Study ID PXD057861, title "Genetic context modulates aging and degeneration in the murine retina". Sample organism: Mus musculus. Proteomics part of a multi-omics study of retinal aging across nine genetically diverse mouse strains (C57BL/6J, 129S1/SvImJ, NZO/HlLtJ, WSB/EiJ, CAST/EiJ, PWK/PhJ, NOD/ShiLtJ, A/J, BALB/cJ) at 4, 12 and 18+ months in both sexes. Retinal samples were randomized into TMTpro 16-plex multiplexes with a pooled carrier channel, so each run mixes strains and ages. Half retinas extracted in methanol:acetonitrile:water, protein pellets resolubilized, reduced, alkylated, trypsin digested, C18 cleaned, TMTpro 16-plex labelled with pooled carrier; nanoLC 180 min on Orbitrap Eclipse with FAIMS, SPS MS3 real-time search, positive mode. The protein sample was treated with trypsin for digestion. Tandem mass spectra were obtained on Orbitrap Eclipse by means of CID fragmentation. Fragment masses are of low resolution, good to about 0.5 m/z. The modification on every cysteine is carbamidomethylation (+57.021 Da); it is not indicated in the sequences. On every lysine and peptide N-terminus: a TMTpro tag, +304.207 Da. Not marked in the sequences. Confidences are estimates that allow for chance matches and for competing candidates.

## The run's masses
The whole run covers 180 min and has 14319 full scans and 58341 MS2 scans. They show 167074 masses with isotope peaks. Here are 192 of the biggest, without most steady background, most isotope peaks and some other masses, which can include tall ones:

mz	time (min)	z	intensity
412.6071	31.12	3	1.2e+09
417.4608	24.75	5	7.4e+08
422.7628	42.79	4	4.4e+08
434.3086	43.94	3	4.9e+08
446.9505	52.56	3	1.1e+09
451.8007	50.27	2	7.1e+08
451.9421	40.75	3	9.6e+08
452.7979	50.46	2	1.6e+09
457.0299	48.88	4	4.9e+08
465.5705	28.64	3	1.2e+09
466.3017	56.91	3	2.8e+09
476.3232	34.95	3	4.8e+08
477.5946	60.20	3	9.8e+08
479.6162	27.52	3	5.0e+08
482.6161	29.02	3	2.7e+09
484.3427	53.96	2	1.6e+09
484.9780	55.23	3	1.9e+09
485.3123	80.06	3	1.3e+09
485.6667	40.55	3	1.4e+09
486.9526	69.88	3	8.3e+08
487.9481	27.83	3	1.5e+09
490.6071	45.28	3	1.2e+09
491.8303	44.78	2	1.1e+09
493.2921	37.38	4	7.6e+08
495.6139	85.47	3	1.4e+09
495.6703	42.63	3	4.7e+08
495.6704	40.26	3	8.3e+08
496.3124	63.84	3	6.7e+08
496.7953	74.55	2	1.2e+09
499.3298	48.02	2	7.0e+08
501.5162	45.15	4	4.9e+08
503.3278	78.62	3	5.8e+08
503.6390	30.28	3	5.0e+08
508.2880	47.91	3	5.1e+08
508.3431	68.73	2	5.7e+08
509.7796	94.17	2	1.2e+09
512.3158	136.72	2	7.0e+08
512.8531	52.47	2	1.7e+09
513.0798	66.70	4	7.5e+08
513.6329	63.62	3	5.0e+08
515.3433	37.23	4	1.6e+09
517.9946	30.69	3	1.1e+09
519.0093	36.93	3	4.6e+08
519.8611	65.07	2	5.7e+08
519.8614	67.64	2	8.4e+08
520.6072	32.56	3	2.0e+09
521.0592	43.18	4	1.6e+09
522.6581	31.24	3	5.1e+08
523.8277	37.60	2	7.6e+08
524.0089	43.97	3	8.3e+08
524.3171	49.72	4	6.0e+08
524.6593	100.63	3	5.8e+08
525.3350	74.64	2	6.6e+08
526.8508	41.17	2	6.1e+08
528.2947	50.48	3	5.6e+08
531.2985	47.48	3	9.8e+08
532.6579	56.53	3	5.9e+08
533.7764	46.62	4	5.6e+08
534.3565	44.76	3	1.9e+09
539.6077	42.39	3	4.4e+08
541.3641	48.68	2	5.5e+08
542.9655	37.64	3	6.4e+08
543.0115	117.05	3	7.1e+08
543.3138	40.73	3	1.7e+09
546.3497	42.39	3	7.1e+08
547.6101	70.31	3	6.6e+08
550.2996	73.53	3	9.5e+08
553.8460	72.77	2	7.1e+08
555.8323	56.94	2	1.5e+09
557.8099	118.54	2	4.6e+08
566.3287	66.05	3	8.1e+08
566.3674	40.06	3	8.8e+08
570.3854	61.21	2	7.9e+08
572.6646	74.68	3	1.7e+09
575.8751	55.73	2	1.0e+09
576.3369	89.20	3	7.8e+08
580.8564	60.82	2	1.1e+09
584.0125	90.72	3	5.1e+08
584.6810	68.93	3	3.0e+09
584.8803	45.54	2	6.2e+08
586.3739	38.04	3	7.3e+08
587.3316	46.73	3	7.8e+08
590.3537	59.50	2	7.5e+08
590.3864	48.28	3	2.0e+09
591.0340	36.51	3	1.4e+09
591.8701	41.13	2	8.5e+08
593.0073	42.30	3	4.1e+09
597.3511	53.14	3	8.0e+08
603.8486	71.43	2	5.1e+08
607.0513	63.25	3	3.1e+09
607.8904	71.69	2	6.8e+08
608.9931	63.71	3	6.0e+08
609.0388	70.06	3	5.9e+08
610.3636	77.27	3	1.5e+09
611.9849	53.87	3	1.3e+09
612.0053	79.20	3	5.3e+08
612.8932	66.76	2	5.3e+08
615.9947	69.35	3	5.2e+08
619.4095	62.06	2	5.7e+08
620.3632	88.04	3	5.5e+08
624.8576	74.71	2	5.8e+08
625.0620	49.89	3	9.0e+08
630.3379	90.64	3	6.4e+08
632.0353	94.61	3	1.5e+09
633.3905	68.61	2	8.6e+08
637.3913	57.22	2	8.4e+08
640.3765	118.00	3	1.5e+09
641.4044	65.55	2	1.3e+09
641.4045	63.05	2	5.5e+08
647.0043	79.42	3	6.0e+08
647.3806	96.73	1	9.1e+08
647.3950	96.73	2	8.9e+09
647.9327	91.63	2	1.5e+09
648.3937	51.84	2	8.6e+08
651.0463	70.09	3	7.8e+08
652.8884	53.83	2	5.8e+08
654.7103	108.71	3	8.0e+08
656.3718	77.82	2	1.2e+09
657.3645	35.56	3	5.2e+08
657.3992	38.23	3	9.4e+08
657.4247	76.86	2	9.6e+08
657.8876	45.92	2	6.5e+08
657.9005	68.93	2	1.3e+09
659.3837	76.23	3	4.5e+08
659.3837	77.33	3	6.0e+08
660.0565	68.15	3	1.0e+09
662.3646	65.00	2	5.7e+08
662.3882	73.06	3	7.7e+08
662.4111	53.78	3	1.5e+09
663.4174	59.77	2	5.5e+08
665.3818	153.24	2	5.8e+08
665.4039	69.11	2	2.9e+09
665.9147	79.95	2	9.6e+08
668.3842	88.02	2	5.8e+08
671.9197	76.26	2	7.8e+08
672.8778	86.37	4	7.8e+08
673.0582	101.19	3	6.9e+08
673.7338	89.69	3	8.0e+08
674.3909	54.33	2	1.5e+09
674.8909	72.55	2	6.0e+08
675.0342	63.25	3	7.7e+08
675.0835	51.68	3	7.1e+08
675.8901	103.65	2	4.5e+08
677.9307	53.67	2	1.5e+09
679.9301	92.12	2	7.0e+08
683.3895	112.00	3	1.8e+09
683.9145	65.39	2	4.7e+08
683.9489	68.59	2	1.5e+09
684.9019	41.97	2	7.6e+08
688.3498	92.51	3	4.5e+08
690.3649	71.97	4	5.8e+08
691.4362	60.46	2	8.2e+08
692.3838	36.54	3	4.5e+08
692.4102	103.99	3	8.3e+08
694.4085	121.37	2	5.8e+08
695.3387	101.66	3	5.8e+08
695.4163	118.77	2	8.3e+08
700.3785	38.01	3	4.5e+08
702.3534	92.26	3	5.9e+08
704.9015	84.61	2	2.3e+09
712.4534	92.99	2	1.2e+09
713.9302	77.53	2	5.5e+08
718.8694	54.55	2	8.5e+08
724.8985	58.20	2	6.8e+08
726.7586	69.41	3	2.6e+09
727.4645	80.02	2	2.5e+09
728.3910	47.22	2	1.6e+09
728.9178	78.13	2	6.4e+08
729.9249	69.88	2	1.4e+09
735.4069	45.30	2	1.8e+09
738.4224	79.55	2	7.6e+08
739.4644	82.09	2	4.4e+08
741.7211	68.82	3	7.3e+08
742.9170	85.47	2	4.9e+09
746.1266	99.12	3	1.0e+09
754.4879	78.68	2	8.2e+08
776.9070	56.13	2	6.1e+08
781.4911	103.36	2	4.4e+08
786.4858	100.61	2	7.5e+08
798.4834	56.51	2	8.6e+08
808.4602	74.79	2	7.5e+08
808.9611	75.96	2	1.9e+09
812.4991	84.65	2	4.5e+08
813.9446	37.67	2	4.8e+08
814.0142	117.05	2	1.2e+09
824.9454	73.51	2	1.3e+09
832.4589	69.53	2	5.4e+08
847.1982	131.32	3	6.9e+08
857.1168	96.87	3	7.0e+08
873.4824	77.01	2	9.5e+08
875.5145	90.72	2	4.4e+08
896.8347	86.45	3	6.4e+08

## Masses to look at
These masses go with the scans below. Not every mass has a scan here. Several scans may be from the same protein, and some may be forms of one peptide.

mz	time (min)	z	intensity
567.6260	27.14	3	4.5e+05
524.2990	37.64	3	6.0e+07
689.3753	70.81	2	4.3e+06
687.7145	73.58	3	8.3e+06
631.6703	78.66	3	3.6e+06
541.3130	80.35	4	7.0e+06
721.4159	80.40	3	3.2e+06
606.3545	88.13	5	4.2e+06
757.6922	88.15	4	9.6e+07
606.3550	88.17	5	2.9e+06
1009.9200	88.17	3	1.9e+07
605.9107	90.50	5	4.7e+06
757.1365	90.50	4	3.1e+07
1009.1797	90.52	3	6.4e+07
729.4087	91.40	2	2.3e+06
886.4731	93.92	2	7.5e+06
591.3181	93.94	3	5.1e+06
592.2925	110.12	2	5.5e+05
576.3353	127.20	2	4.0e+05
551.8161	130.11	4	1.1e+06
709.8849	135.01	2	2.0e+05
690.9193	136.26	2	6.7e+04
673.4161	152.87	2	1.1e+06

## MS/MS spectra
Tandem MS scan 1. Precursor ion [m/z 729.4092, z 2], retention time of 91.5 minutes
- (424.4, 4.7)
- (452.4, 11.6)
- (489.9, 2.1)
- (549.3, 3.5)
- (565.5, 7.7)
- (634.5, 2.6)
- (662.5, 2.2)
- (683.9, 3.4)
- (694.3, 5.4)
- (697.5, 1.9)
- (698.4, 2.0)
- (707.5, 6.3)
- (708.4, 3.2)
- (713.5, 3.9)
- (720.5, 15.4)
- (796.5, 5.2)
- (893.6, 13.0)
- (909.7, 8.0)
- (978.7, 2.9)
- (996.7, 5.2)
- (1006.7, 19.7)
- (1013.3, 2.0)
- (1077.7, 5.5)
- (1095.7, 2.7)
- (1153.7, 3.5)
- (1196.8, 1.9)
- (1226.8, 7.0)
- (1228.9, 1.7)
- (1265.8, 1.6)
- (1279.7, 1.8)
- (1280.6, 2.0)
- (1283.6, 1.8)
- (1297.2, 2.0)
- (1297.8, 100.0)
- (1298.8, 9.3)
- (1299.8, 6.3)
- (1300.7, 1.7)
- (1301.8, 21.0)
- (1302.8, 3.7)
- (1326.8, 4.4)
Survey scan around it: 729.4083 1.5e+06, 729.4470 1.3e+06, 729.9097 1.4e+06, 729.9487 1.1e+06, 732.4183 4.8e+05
Matched peaks:
424.4: a1
452.4: b1
565.5: b2
662.5: y6
707.5: b3-H2O
708.4: b3-H2O M+1
720.5: precursor-H2O 2+
796.5: b4
893.6: y8
909.7: b5
978.7: b6-H2O
996.7: b6
1006.7: y9
1077.7: b7-H2O
1095.7: b7
1196.8: b8
1265.8: b9-H2O
Leading candidate: FICALSVTSR
Probability correct: 0.99

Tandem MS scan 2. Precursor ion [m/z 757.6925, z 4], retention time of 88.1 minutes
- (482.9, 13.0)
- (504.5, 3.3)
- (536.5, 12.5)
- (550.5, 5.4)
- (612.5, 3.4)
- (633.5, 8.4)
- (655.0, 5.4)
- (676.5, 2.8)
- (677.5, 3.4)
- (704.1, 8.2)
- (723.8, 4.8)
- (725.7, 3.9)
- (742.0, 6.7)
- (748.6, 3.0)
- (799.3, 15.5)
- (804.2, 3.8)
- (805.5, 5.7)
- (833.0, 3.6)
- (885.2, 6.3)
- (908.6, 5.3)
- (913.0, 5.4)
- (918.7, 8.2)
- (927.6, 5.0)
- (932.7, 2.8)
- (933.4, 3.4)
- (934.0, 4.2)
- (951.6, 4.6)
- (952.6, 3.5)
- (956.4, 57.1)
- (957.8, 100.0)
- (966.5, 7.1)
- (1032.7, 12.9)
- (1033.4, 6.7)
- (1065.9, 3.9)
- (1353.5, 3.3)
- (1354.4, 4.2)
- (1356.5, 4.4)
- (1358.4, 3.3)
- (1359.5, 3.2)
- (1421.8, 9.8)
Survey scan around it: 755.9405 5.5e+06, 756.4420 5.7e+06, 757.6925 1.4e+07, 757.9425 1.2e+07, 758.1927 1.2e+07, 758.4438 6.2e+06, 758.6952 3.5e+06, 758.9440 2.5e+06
Matched peaks:
482.9: b3 2+
633.5: y5
748.6: y6
799.3: b13 3+
804.2: b6 2+
805.5: y7
927.6: y13 2+
1032.7: y15 2+
1421.8: y12
Leading candidate: NLKPIKPMQFLGDEETVR
Probability correct: 0.99

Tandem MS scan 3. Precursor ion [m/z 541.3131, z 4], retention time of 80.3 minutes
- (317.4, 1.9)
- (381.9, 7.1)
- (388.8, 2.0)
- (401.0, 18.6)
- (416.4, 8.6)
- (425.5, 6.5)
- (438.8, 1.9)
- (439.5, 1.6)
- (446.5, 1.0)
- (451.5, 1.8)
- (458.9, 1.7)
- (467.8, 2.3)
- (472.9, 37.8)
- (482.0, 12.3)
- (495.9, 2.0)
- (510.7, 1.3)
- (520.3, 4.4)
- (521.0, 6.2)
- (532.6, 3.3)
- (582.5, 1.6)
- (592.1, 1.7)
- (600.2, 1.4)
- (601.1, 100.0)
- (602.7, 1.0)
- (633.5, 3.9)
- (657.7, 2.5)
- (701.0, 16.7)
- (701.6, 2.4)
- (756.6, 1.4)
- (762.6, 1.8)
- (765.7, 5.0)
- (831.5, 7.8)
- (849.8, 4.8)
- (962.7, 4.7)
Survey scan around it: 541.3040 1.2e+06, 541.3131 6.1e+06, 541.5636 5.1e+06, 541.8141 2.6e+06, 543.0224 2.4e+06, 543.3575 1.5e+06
Matched peaks:
381.9: b4 2+
401.0: y8 3+
416.4: b5-H2O 2+
467.8: y10 3+
482.0: b6 2+
495.9: y6 2+
520.3: b2
601.1: y8 2+
633.5: b3
701.0: y10 2+
762.6: b4
765.7: y11 2+
831.5: b5-H2O
849.8: b5
962.7: b6
Leading candidate: TNLESLPLVDTHSK
Probability correct: 0.99

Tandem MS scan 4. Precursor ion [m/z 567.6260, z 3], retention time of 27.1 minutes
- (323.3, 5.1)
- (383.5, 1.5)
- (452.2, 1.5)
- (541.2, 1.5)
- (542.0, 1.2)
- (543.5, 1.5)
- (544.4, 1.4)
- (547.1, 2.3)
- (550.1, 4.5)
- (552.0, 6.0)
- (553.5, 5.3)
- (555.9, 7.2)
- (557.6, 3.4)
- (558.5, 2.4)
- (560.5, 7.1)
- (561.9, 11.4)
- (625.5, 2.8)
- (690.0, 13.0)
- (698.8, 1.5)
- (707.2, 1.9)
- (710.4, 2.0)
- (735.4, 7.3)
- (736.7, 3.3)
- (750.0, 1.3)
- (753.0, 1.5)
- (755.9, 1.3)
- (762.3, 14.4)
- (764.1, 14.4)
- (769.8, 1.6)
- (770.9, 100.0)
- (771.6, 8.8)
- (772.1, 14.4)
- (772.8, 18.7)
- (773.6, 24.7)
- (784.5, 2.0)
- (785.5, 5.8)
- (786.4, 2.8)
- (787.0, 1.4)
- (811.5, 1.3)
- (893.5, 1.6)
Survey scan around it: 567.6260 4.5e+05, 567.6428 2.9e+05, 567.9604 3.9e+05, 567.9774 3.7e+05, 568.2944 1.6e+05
Matched peaks:
560.5: y5
561.9: precursor-H2O 3+
710.4: b5
764.1: b13 2+
Leading candidate: FGGSGTSSRPSSNR
Probability correct: 0.70

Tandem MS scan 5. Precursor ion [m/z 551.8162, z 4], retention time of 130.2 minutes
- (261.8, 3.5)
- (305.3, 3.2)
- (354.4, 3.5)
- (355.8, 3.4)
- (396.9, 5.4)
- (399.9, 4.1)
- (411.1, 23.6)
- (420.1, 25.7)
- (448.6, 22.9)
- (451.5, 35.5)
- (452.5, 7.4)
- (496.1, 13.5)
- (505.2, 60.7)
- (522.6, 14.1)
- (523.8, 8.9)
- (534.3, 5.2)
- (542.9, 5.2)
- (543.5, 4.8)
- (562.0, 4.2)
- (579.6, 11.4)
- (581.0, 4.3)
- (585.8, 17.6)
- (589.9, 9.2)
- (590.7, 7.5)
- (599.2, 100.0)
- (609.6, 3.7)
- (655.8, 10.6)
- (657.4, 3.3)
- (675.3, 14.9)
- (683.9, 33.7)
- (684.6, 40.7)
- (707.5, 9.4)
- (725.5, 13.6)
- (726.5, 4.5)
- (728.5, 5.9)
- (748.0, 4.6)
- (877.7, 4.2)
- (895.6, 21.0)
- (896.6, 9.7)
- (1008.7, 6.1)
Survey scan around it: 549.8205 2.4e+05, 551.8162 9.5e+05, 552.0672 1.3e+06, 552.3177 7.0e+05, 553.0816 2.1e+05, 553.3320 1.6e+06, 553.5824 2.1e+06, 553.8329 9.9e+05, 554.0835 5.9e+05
Matched peaks:
261.8: y2 2+
305.3: y3 2+
355.8: y4 2+
448.6: b6 2+
451.5: y1
452.5: b1
496.1: b7-H2O 2+
505.2: b7 2+
522.6: y2
589.9: y8-H2O 2+
599.2: y8 2+
609.6: y3
655.8: y9 2+
707.5: b4-H2O
725.5: b4
726.5: b4 M+1
748.0: b11 2+
895.6: b6
896.6: b6 M+1
1008.7: b7
Leading candidate: FADSLGIPFLETSAK
Probability correct: 0.99

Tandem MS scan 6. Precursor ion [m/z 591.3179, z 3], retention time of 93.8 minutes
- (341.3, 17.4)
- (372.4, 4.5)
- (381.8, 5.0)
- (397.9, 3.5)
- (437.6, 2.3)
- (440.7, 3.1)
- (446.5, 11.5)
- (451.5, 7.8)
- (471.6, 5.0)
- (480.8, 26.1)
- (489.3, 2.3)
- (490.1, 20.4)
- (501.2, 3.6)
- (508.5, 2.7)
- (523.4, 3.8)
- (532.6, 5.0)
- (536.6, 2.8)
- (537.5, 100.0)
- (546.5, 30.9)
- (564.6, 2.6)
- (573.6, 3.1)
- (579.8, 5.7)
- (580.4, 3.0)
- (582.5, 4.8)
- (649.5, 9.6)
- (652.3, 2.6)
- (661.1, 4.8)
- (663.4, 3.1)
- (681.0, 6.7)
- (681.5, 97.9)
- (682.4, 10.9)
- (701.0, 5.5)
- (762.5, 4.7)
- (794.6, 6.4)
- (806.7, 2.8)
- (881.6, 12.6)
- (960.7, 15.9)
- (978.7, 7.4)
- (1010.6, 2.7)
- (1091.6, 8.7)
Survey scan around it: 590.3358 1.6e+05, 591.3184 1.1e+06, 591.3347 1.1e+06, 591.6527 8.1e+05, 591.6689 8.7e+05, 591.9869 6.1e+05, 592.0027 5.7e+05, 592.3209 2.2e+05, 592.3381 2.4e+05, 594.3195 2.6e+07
Matched peaks:
341.3: y6 2+
372.4: y3
397.9: y7 2+
446.5: b5 2+
480.8: b6-H2O 2+
490.1: b6 2+
537.5: b7-H2O 2+
546.5: b7 2+
649.5: b3
681.5: y6
682.4: y6 M+1
701.0: b10 2+
762.5: b4
794.6: y7
881.6: y8
960.7: b6-H2O
978.7: b6
1010.6: y9
1091.6: b7
Leading candidate: ETNLESLPLVDTH
Probability correct: 0.99

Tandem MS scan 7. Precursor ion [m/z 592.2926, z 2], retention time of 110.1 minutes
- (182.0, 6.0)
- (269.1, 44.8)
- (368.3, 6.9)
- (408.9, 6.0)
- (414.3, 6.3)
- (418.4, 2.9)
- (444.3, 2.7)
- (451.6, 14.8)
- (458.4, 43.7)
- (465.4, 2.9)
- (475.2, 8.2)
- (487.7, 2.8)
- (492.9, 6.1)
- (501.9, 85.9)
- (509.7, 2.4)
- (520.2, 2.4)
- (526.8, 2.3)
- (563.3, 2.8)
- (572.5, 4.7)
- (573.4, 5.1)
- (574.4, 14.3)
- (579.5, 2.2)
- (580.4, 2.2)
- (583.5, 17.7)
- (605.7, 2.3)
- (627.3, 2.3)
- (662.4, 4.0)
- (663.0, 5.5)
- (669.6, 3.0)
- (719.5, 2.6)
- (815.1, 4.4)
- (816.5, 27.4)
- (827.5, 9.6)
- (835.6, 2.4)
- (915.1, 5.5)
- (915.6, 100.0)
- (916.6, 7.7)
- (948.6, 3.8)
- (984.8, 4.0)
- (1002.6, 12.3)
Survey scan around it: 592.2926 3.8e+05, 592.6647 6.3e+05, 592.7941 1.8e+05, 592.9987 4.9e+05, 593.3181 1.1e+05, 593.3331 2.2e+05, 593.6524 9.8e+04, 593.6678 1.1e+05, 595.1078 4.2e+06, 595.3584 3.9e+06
Matched peaks:
182.0: y1
269.1: y2
368.3: y3
465.4: b1
572.5: y5
583.5: precursor-H2O 2+
669.6: b3
719.5: y6
816.5: b4
915.6: b5
916.6: b5 M+1
1002.6: b6
Leading candidate: CFGFVSY
Probability correct: 0.99

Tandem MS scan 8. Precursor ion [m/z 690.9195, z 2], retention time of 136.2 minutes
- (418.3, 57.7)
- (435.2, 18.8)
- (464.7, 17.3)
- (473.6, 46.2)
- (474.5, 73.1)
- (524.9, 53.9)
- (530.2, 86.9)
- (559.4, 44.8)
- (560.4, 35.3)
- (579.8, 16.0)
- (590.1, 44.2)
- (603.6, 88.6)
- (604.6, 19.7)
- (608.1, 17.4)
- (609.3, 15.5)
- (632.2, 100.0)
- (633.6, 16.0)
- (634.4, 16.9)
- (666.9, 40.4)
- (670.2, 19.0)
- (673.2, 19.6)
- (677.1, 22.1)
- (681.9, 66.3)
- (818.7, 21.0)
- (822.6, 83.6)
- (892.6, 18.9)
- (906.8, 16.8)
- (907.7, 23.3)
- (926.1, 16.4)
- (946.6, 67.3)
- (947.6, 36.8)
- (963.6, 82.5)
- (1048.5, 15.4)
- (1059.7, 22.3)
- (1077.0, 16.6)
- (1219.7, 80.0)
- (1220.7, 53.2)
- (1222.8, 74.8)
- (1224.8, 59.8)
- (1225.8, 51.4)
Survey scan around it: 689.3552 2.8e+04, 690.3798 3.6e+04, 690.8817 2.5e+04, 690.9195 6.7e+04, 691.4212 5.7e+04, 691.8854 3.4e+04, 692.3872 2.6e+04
Matched peaks:
418.3: b1
474.5: y3
681.9: precursor-H2O 2+
892.6: y7
907.7: b6
963.6: y8
Leading candidate: IAAFISWLR
Probability correct: 0.90

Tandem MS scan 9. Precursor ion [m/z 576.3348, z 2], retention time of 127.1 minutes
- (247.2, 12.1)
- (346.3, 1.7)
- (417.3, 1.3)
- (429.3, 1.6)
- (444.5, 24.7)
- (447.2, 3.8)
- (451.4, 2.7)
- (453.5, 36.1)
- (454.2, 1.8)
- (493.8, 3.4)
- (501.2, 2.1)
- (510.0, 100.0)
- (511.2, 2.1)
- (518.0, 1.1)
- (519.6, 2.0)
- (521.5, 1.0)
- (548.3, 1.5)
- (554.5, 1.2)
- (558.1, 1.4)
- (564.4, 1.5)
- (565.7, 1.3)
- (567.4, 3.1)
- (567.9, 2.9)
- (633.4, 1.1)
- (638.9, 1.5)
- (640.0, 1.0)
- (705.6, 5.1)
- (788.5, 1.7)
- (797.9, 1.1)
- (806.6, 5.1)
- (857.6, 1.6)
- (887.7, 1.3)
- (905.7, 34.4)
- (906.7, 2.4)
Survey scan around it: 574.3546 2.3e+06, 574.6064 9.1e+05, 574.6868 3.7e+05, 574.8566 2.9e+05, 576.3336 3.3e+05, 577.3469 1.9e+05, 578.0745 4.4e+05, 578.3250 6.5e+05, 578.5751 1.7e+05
Matched peaks:
247.2: y2
346.3: y3
447.2: y4
567.4: precursor-H2O 2+
705.6: b3
806.6: b4
905.7: b5
906.7: b5 M+1
Leading candidate: TLWTVLD
Probability correct: 0.98

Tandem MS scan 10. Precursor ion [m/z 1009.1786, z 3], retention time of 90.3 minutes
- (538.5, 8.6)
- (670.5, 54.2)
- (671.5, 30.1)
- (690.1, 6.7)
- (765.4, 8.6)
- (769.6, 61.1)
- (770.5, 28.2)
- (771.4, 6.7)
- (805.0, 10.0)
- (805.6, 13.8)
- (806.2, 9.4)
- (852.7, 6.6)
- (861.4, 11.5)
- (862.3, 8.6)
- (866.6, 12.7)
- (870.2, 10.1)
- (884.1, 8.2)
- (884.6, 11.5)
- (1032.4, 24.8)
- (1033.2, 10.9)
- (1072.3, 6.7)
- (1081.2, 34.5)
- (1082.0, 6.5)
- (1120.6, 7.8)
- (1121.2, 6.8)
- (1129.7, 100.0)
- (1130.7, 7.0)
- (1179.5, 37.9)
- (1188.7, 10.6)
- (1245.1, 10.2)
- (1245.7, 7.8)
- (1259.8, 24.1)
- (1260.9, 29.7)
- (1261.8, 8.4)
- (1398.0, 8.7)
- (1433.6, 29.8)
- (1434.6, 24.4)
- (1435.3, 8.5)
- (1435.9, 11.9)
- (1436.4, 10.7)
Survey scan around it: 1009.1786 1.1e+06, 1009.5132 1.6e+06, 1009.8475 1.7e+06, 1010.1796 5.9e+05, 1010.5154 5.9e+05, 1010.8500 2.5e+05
Matched peaks:
538.5: y2
670.5: b3
671.5: b3 M+1
765.4: y4
769.6: b4
770.5: b4 M+1
805.0: y11 2+
852.7: y5
866.6: b5
884.1: b13 2+
1032.4: y15 2+
1179.5: b18-H2O 2+ or b18-NH3 2+
1245.1: b19 2+
1259.8: y8
Leading candidate: SYDVPPPPMEPDHPFYSNISK
Probability correct: 0.90

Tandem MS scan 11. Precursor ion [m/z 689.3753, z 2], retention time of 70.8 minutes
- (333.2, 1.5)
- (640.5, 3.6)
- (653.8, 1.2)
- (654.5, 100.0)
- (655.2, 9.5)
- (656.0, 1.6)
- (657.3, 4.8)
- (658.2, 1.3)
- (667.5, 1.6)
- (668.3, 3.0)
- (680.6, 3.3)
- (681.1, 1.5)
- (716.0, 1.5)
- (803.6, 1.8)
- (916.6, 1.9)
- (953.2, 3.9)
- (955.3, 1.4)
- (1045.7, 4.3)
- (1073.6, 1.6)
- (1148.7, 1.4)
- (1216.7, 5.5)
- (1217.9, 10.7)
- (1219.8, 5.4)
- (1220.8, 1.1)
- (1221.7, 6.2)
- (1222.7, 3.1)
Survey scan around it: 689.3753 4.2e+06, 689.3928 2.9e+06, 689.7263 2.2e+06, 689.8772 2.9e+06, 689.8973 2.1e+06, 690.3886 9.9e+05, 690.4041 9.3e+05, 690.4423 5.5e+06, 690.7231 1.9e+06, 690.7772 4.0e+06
Matched peaks:
680.6: precursor-H2O 2+
803.6: b4
916.6: b5
1045.7: b6
Leading candidate: PTNWIEGTR
Probability correct: 0.70

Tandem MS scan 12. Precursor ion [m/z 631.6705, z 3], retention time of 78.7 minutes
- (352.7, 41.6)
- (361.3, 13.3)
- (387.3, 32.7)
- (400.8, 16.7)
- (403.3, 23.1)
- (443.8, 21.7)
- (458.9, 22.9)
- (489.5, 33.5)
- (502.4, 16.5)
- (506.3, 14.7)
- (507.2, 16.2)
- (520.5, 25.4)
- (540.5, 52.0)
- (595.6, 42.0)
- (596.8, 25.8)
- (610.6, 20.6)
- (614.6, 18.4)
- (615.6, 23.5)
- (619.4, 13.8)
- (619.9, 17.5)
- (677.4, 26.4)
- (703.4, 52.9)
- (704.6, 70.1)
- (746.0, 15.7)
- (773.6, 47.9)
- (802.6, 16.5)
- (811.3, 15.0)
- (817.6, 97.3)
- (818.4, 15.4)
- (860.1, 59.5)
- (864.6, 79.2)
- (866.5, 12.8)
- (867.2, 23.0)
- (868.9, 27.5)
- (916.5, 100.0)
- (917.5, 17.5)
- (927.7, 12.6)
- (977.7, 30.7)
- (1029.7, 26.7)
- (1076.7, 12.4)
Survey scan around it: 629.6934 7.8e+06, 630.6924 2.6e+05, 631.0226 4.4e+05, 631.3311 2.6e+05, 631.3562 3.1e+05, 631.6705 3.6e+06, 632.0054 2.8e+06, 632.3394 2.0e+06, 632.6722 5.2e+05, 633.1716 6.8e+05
Matched peaks:
403.3: y3
458.9: y7 2+ or y11 3+
489.5: b6 2+
502.4: b2-H2O
520.5: b2
540.5: y4
595.6: y9 2+
677.4: b9 2+
703.4: y5
704.6: b4
746.0: b10 2+
802.6: b11 2+
817.6: y6
818.4: y6 M+1
860.1: b12 2+
864.6: b5
916.5: y7
917.5: y7 M+1
977.7: b6
1029.7: y8
1076.7: b7
Leading candidate: QSLACIVNYHLDR
Probability correct: 0.99

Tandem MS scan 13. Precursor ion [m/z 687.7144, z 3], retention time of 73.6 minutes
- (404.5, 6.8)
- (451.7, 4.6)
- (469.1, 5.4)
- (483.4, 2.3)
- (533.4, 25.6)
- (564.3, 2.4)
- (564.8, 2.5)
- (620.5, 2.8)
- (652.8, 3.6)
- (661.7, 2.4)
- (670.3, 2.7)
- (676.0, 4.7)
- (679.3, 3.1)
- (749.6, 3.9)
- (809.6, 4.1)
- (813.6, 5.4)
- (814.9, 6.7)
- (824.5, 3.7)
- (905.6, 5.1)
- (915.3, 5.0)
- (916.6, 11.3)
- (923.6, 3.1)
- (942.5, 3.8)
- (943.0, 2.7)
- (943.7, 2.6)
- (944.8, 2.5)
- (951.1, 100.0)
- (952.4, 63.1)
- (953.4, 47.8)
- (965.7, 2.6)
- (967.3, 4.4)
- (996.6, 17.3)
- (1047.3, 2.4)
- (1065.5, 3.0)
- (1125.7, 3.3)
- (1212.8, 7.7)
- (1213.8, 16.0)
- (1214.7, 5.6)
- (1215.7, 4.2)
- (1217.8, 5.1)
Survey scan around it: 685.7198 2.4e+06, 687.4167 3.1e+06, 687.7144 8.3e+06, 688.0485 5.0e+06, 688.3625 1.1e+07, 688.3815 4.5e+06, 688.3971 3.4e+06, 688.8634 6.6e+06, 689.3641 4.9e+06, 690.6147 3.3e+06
Matched peaks:
533.4: y6 2+
564.3: b2
676.0: y9 2+
749.6: y10 2+
813.6: y11 2+
824.5: b4
996.6: b6
1125.7: b7
Leading candidate: MQFLGDEETVRK
Probability correct: 0.99

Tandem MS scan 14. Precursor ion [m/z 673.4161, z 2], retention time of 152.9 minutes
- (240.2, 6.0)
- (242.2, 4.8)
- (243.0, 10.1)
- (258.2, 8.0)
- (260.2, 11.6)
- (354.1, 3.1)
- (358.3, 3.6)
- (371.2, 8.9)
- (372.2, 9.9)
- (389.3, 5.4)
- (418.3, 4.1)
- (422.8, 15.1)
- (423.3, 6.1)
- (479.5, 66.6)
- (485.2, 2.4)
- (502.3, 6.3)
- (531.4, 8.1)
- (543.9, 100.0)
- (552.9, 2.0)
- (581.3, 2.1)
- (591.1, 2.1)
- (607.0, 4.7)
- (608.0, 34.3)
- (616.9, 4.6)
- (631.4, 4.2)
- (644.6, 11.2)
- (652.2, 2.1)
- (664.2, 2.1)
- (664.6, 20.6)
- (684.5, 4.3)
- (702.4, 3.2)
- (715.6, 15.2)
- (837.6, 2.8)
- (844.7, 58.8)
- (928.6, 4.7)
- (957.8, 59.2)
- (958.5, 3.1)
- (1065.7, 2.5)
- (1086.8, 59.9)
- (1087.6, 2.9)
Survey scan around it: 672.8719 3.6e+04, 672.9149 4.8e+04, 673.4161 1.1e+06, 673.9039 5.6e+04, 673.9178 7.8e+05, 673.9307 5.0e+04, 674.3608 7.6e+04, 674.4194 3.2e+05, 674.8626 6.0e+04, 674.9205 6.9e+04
Matched peaks:
242.2: y2-H2O
260.2: y2
372.2: y3-NH3
389.3: y3
418.3: b1
502.3: y4
531.4: b2
631.4: y5
644.6: b3
664.6: precursor-H2O 2+
684.5: y6-H2O
702.4: y6
715.6: b4
844.7: b5
928.6: y8
957.8: b6
1086.8: b7
1087.6: b7 M+1
Leading candidate: ILLAELEQL
Probability correct: 0.99

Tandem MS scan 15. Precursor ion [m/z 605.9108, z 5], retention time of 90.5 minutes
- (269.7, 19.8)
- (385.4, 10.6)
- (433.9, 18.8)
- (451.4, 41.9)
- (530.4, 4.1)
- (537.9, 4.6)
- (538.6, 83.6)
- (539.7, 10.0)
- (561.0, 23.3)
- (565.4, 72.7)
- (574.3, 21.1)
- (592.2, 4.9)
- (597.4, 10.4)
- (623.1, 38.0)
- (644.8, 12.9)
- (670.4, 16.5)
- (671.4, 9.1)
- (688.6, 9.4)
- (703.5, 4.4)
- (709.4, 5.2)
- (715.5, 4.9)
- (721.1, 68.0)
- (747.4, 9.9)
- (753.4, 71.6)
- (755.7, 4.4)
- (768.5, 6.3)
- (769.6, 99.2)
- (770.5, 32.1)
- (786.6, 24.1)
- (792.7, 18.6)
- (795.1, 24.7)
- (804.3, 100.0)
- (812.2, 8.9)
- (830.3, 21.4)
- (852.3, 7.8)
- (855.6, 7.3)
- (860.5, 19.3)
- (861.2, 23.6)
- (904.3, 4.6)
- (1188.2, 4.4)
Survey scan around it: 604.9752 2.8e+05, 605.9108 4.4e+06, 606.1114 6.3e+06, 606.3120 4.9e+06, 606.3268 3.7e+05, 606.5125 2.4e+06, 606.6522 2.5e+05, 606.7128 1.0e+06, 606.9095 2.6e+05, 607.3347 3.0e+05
Same neutral mass as scan 10, in a different charge state and at about the same time. Recurring here: that scan's b3, b4 and y2.
Matched peaks:
269.7: y2 2+
385.4: b4 2+
433.9: b5 2+
451.4: y1
538.6: y2
539.7: y2 M+1
670.4: b3
671.4: b3 M+1
688.6: y15 3+
709.4: b10 2+
721.1: y16 3+
753.4: y17 3+
769.6: b4
770.5: b4 M+1
860.5: y12-H2O 2+
1188.2: b18 2+
Leading candidate: SYDVPPPPMEPDHPFYSNISK
Probability correct: 0.90

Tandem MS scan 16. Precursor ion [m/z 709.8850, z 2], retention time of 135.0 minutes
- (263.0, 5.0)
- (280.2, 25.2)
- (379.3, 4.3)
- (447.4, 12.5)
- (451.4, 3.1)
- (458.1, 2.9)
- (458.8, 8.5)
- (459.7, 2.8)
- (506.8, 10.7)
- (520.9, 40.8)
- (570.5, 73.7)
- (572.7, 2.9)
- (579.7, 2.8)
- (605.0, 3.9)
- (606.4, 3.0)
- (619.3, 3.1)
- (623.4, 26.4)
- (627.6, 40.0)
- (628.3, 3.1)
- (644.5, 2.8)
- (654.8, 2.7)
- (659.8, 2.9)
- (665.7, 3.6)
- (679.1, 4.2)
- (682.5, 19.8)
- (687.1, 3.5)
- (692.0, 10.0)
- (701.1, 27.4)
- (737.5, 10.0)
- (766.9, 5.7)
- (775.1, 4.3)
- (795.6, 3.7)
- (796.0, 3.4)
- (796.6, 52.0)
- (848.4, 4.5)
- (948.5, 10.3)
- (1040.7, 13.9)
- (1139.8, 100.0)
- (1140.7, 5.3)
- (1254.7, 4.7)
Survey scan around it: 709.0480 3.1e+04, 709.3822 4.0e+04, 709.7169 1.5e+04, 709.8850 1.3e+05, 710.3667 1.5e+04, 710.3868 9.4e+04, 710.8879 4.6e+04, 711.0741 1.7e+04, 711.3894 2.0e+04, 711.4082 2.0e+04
Matched peaks:
280.2: y2
379.3: y3
606.4: y5-NH3
623.4: y5
682.5: b3
701.1: precursor-H2O 2+
737.5: y6
796.6: b4
1040.7: b6
1139.8: b7
1140.7: b7 M+1
Leading candidate: TYINPFVNF
Probability correct: 0.99

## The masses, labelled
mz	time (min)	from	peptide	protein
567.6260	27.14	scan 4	FGGSGTSSRPSSNR (uncertain)	Vim, if the peptide is right
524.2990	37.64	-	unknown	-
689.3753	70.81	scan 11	PTNWIEGTR (uncertain)	Nectin1, if the peptide is right
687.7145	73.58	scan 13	MQFLGDEETVRK	Pgam1
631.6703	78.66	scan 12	QSLACIVNYHLDR	Nectin1
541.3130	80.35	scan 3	TNLESLPLVDTHSK	Vim
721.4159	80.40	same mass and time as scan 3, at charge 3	TNLESLPLVDTHSK	Vim
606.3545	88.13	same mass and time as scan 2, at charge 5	NLKPIKPMQFLGDEETVR	Pgam1
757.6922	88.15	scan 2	NLKPIKPMQFLGDEETVR	Pgam1
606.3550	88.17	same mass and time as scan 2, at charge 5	NLKPIKPMQFLGDEETVR	Pgam1
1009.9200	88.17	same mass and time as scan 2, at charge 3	NLKPIKPMQFLGDEETVR	Pgam1
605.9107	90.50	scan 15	SYDVPPPPMEPDHPFYSNISK	Pgam1
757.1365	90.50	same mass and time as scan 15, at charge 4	SYDVPPPPMEPDHPFYSNISK	Pgam1
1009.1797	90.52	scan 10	SYDVPPPPMEPDHPFYSNISK	Pgam1
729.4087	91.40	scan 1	FICALSVTSR	Hpcal4
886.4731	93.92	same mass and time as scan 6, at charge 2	ETNLESLPLVDTH	Vim
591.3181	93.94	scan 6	ETNLESLPLVDTH	Vim
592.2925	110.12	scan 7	CFGFVSY	Celf1 (or a close relative)
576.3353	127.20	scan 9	TLWTVLD	Pgam1
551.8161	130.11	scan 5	FADSLGIPFLETSAK	Rab1a
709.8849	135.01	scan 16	TYINPFVNF	Sec24a
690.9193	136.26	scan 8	IAAFISWLR	Sec24a
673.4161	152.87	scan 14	ILLAELEQL	Vim

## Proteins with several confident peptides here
- Scans 2, 9, 10, 13 and 15: 4 peptides of Phosphoglycerate mutase 1 (Pgam1, Q9DBJ1). These scans cover residues 66-72, 118-138 and 223-241 of its 254 residues.
- Scans 3, 6 and 14: 3 peptides of Vimentin (Vim, P20152). These scans cover residues 130-138 and 425-439 of its 466 residues. Scan 4 may belong here too.
- Scans 8 and 16: 2 peptides of Protein transport protein Sec24A (Sec24a, Q3U2P1). These scans cover residues 433-441 and 1032-1040 of its 1090 residues.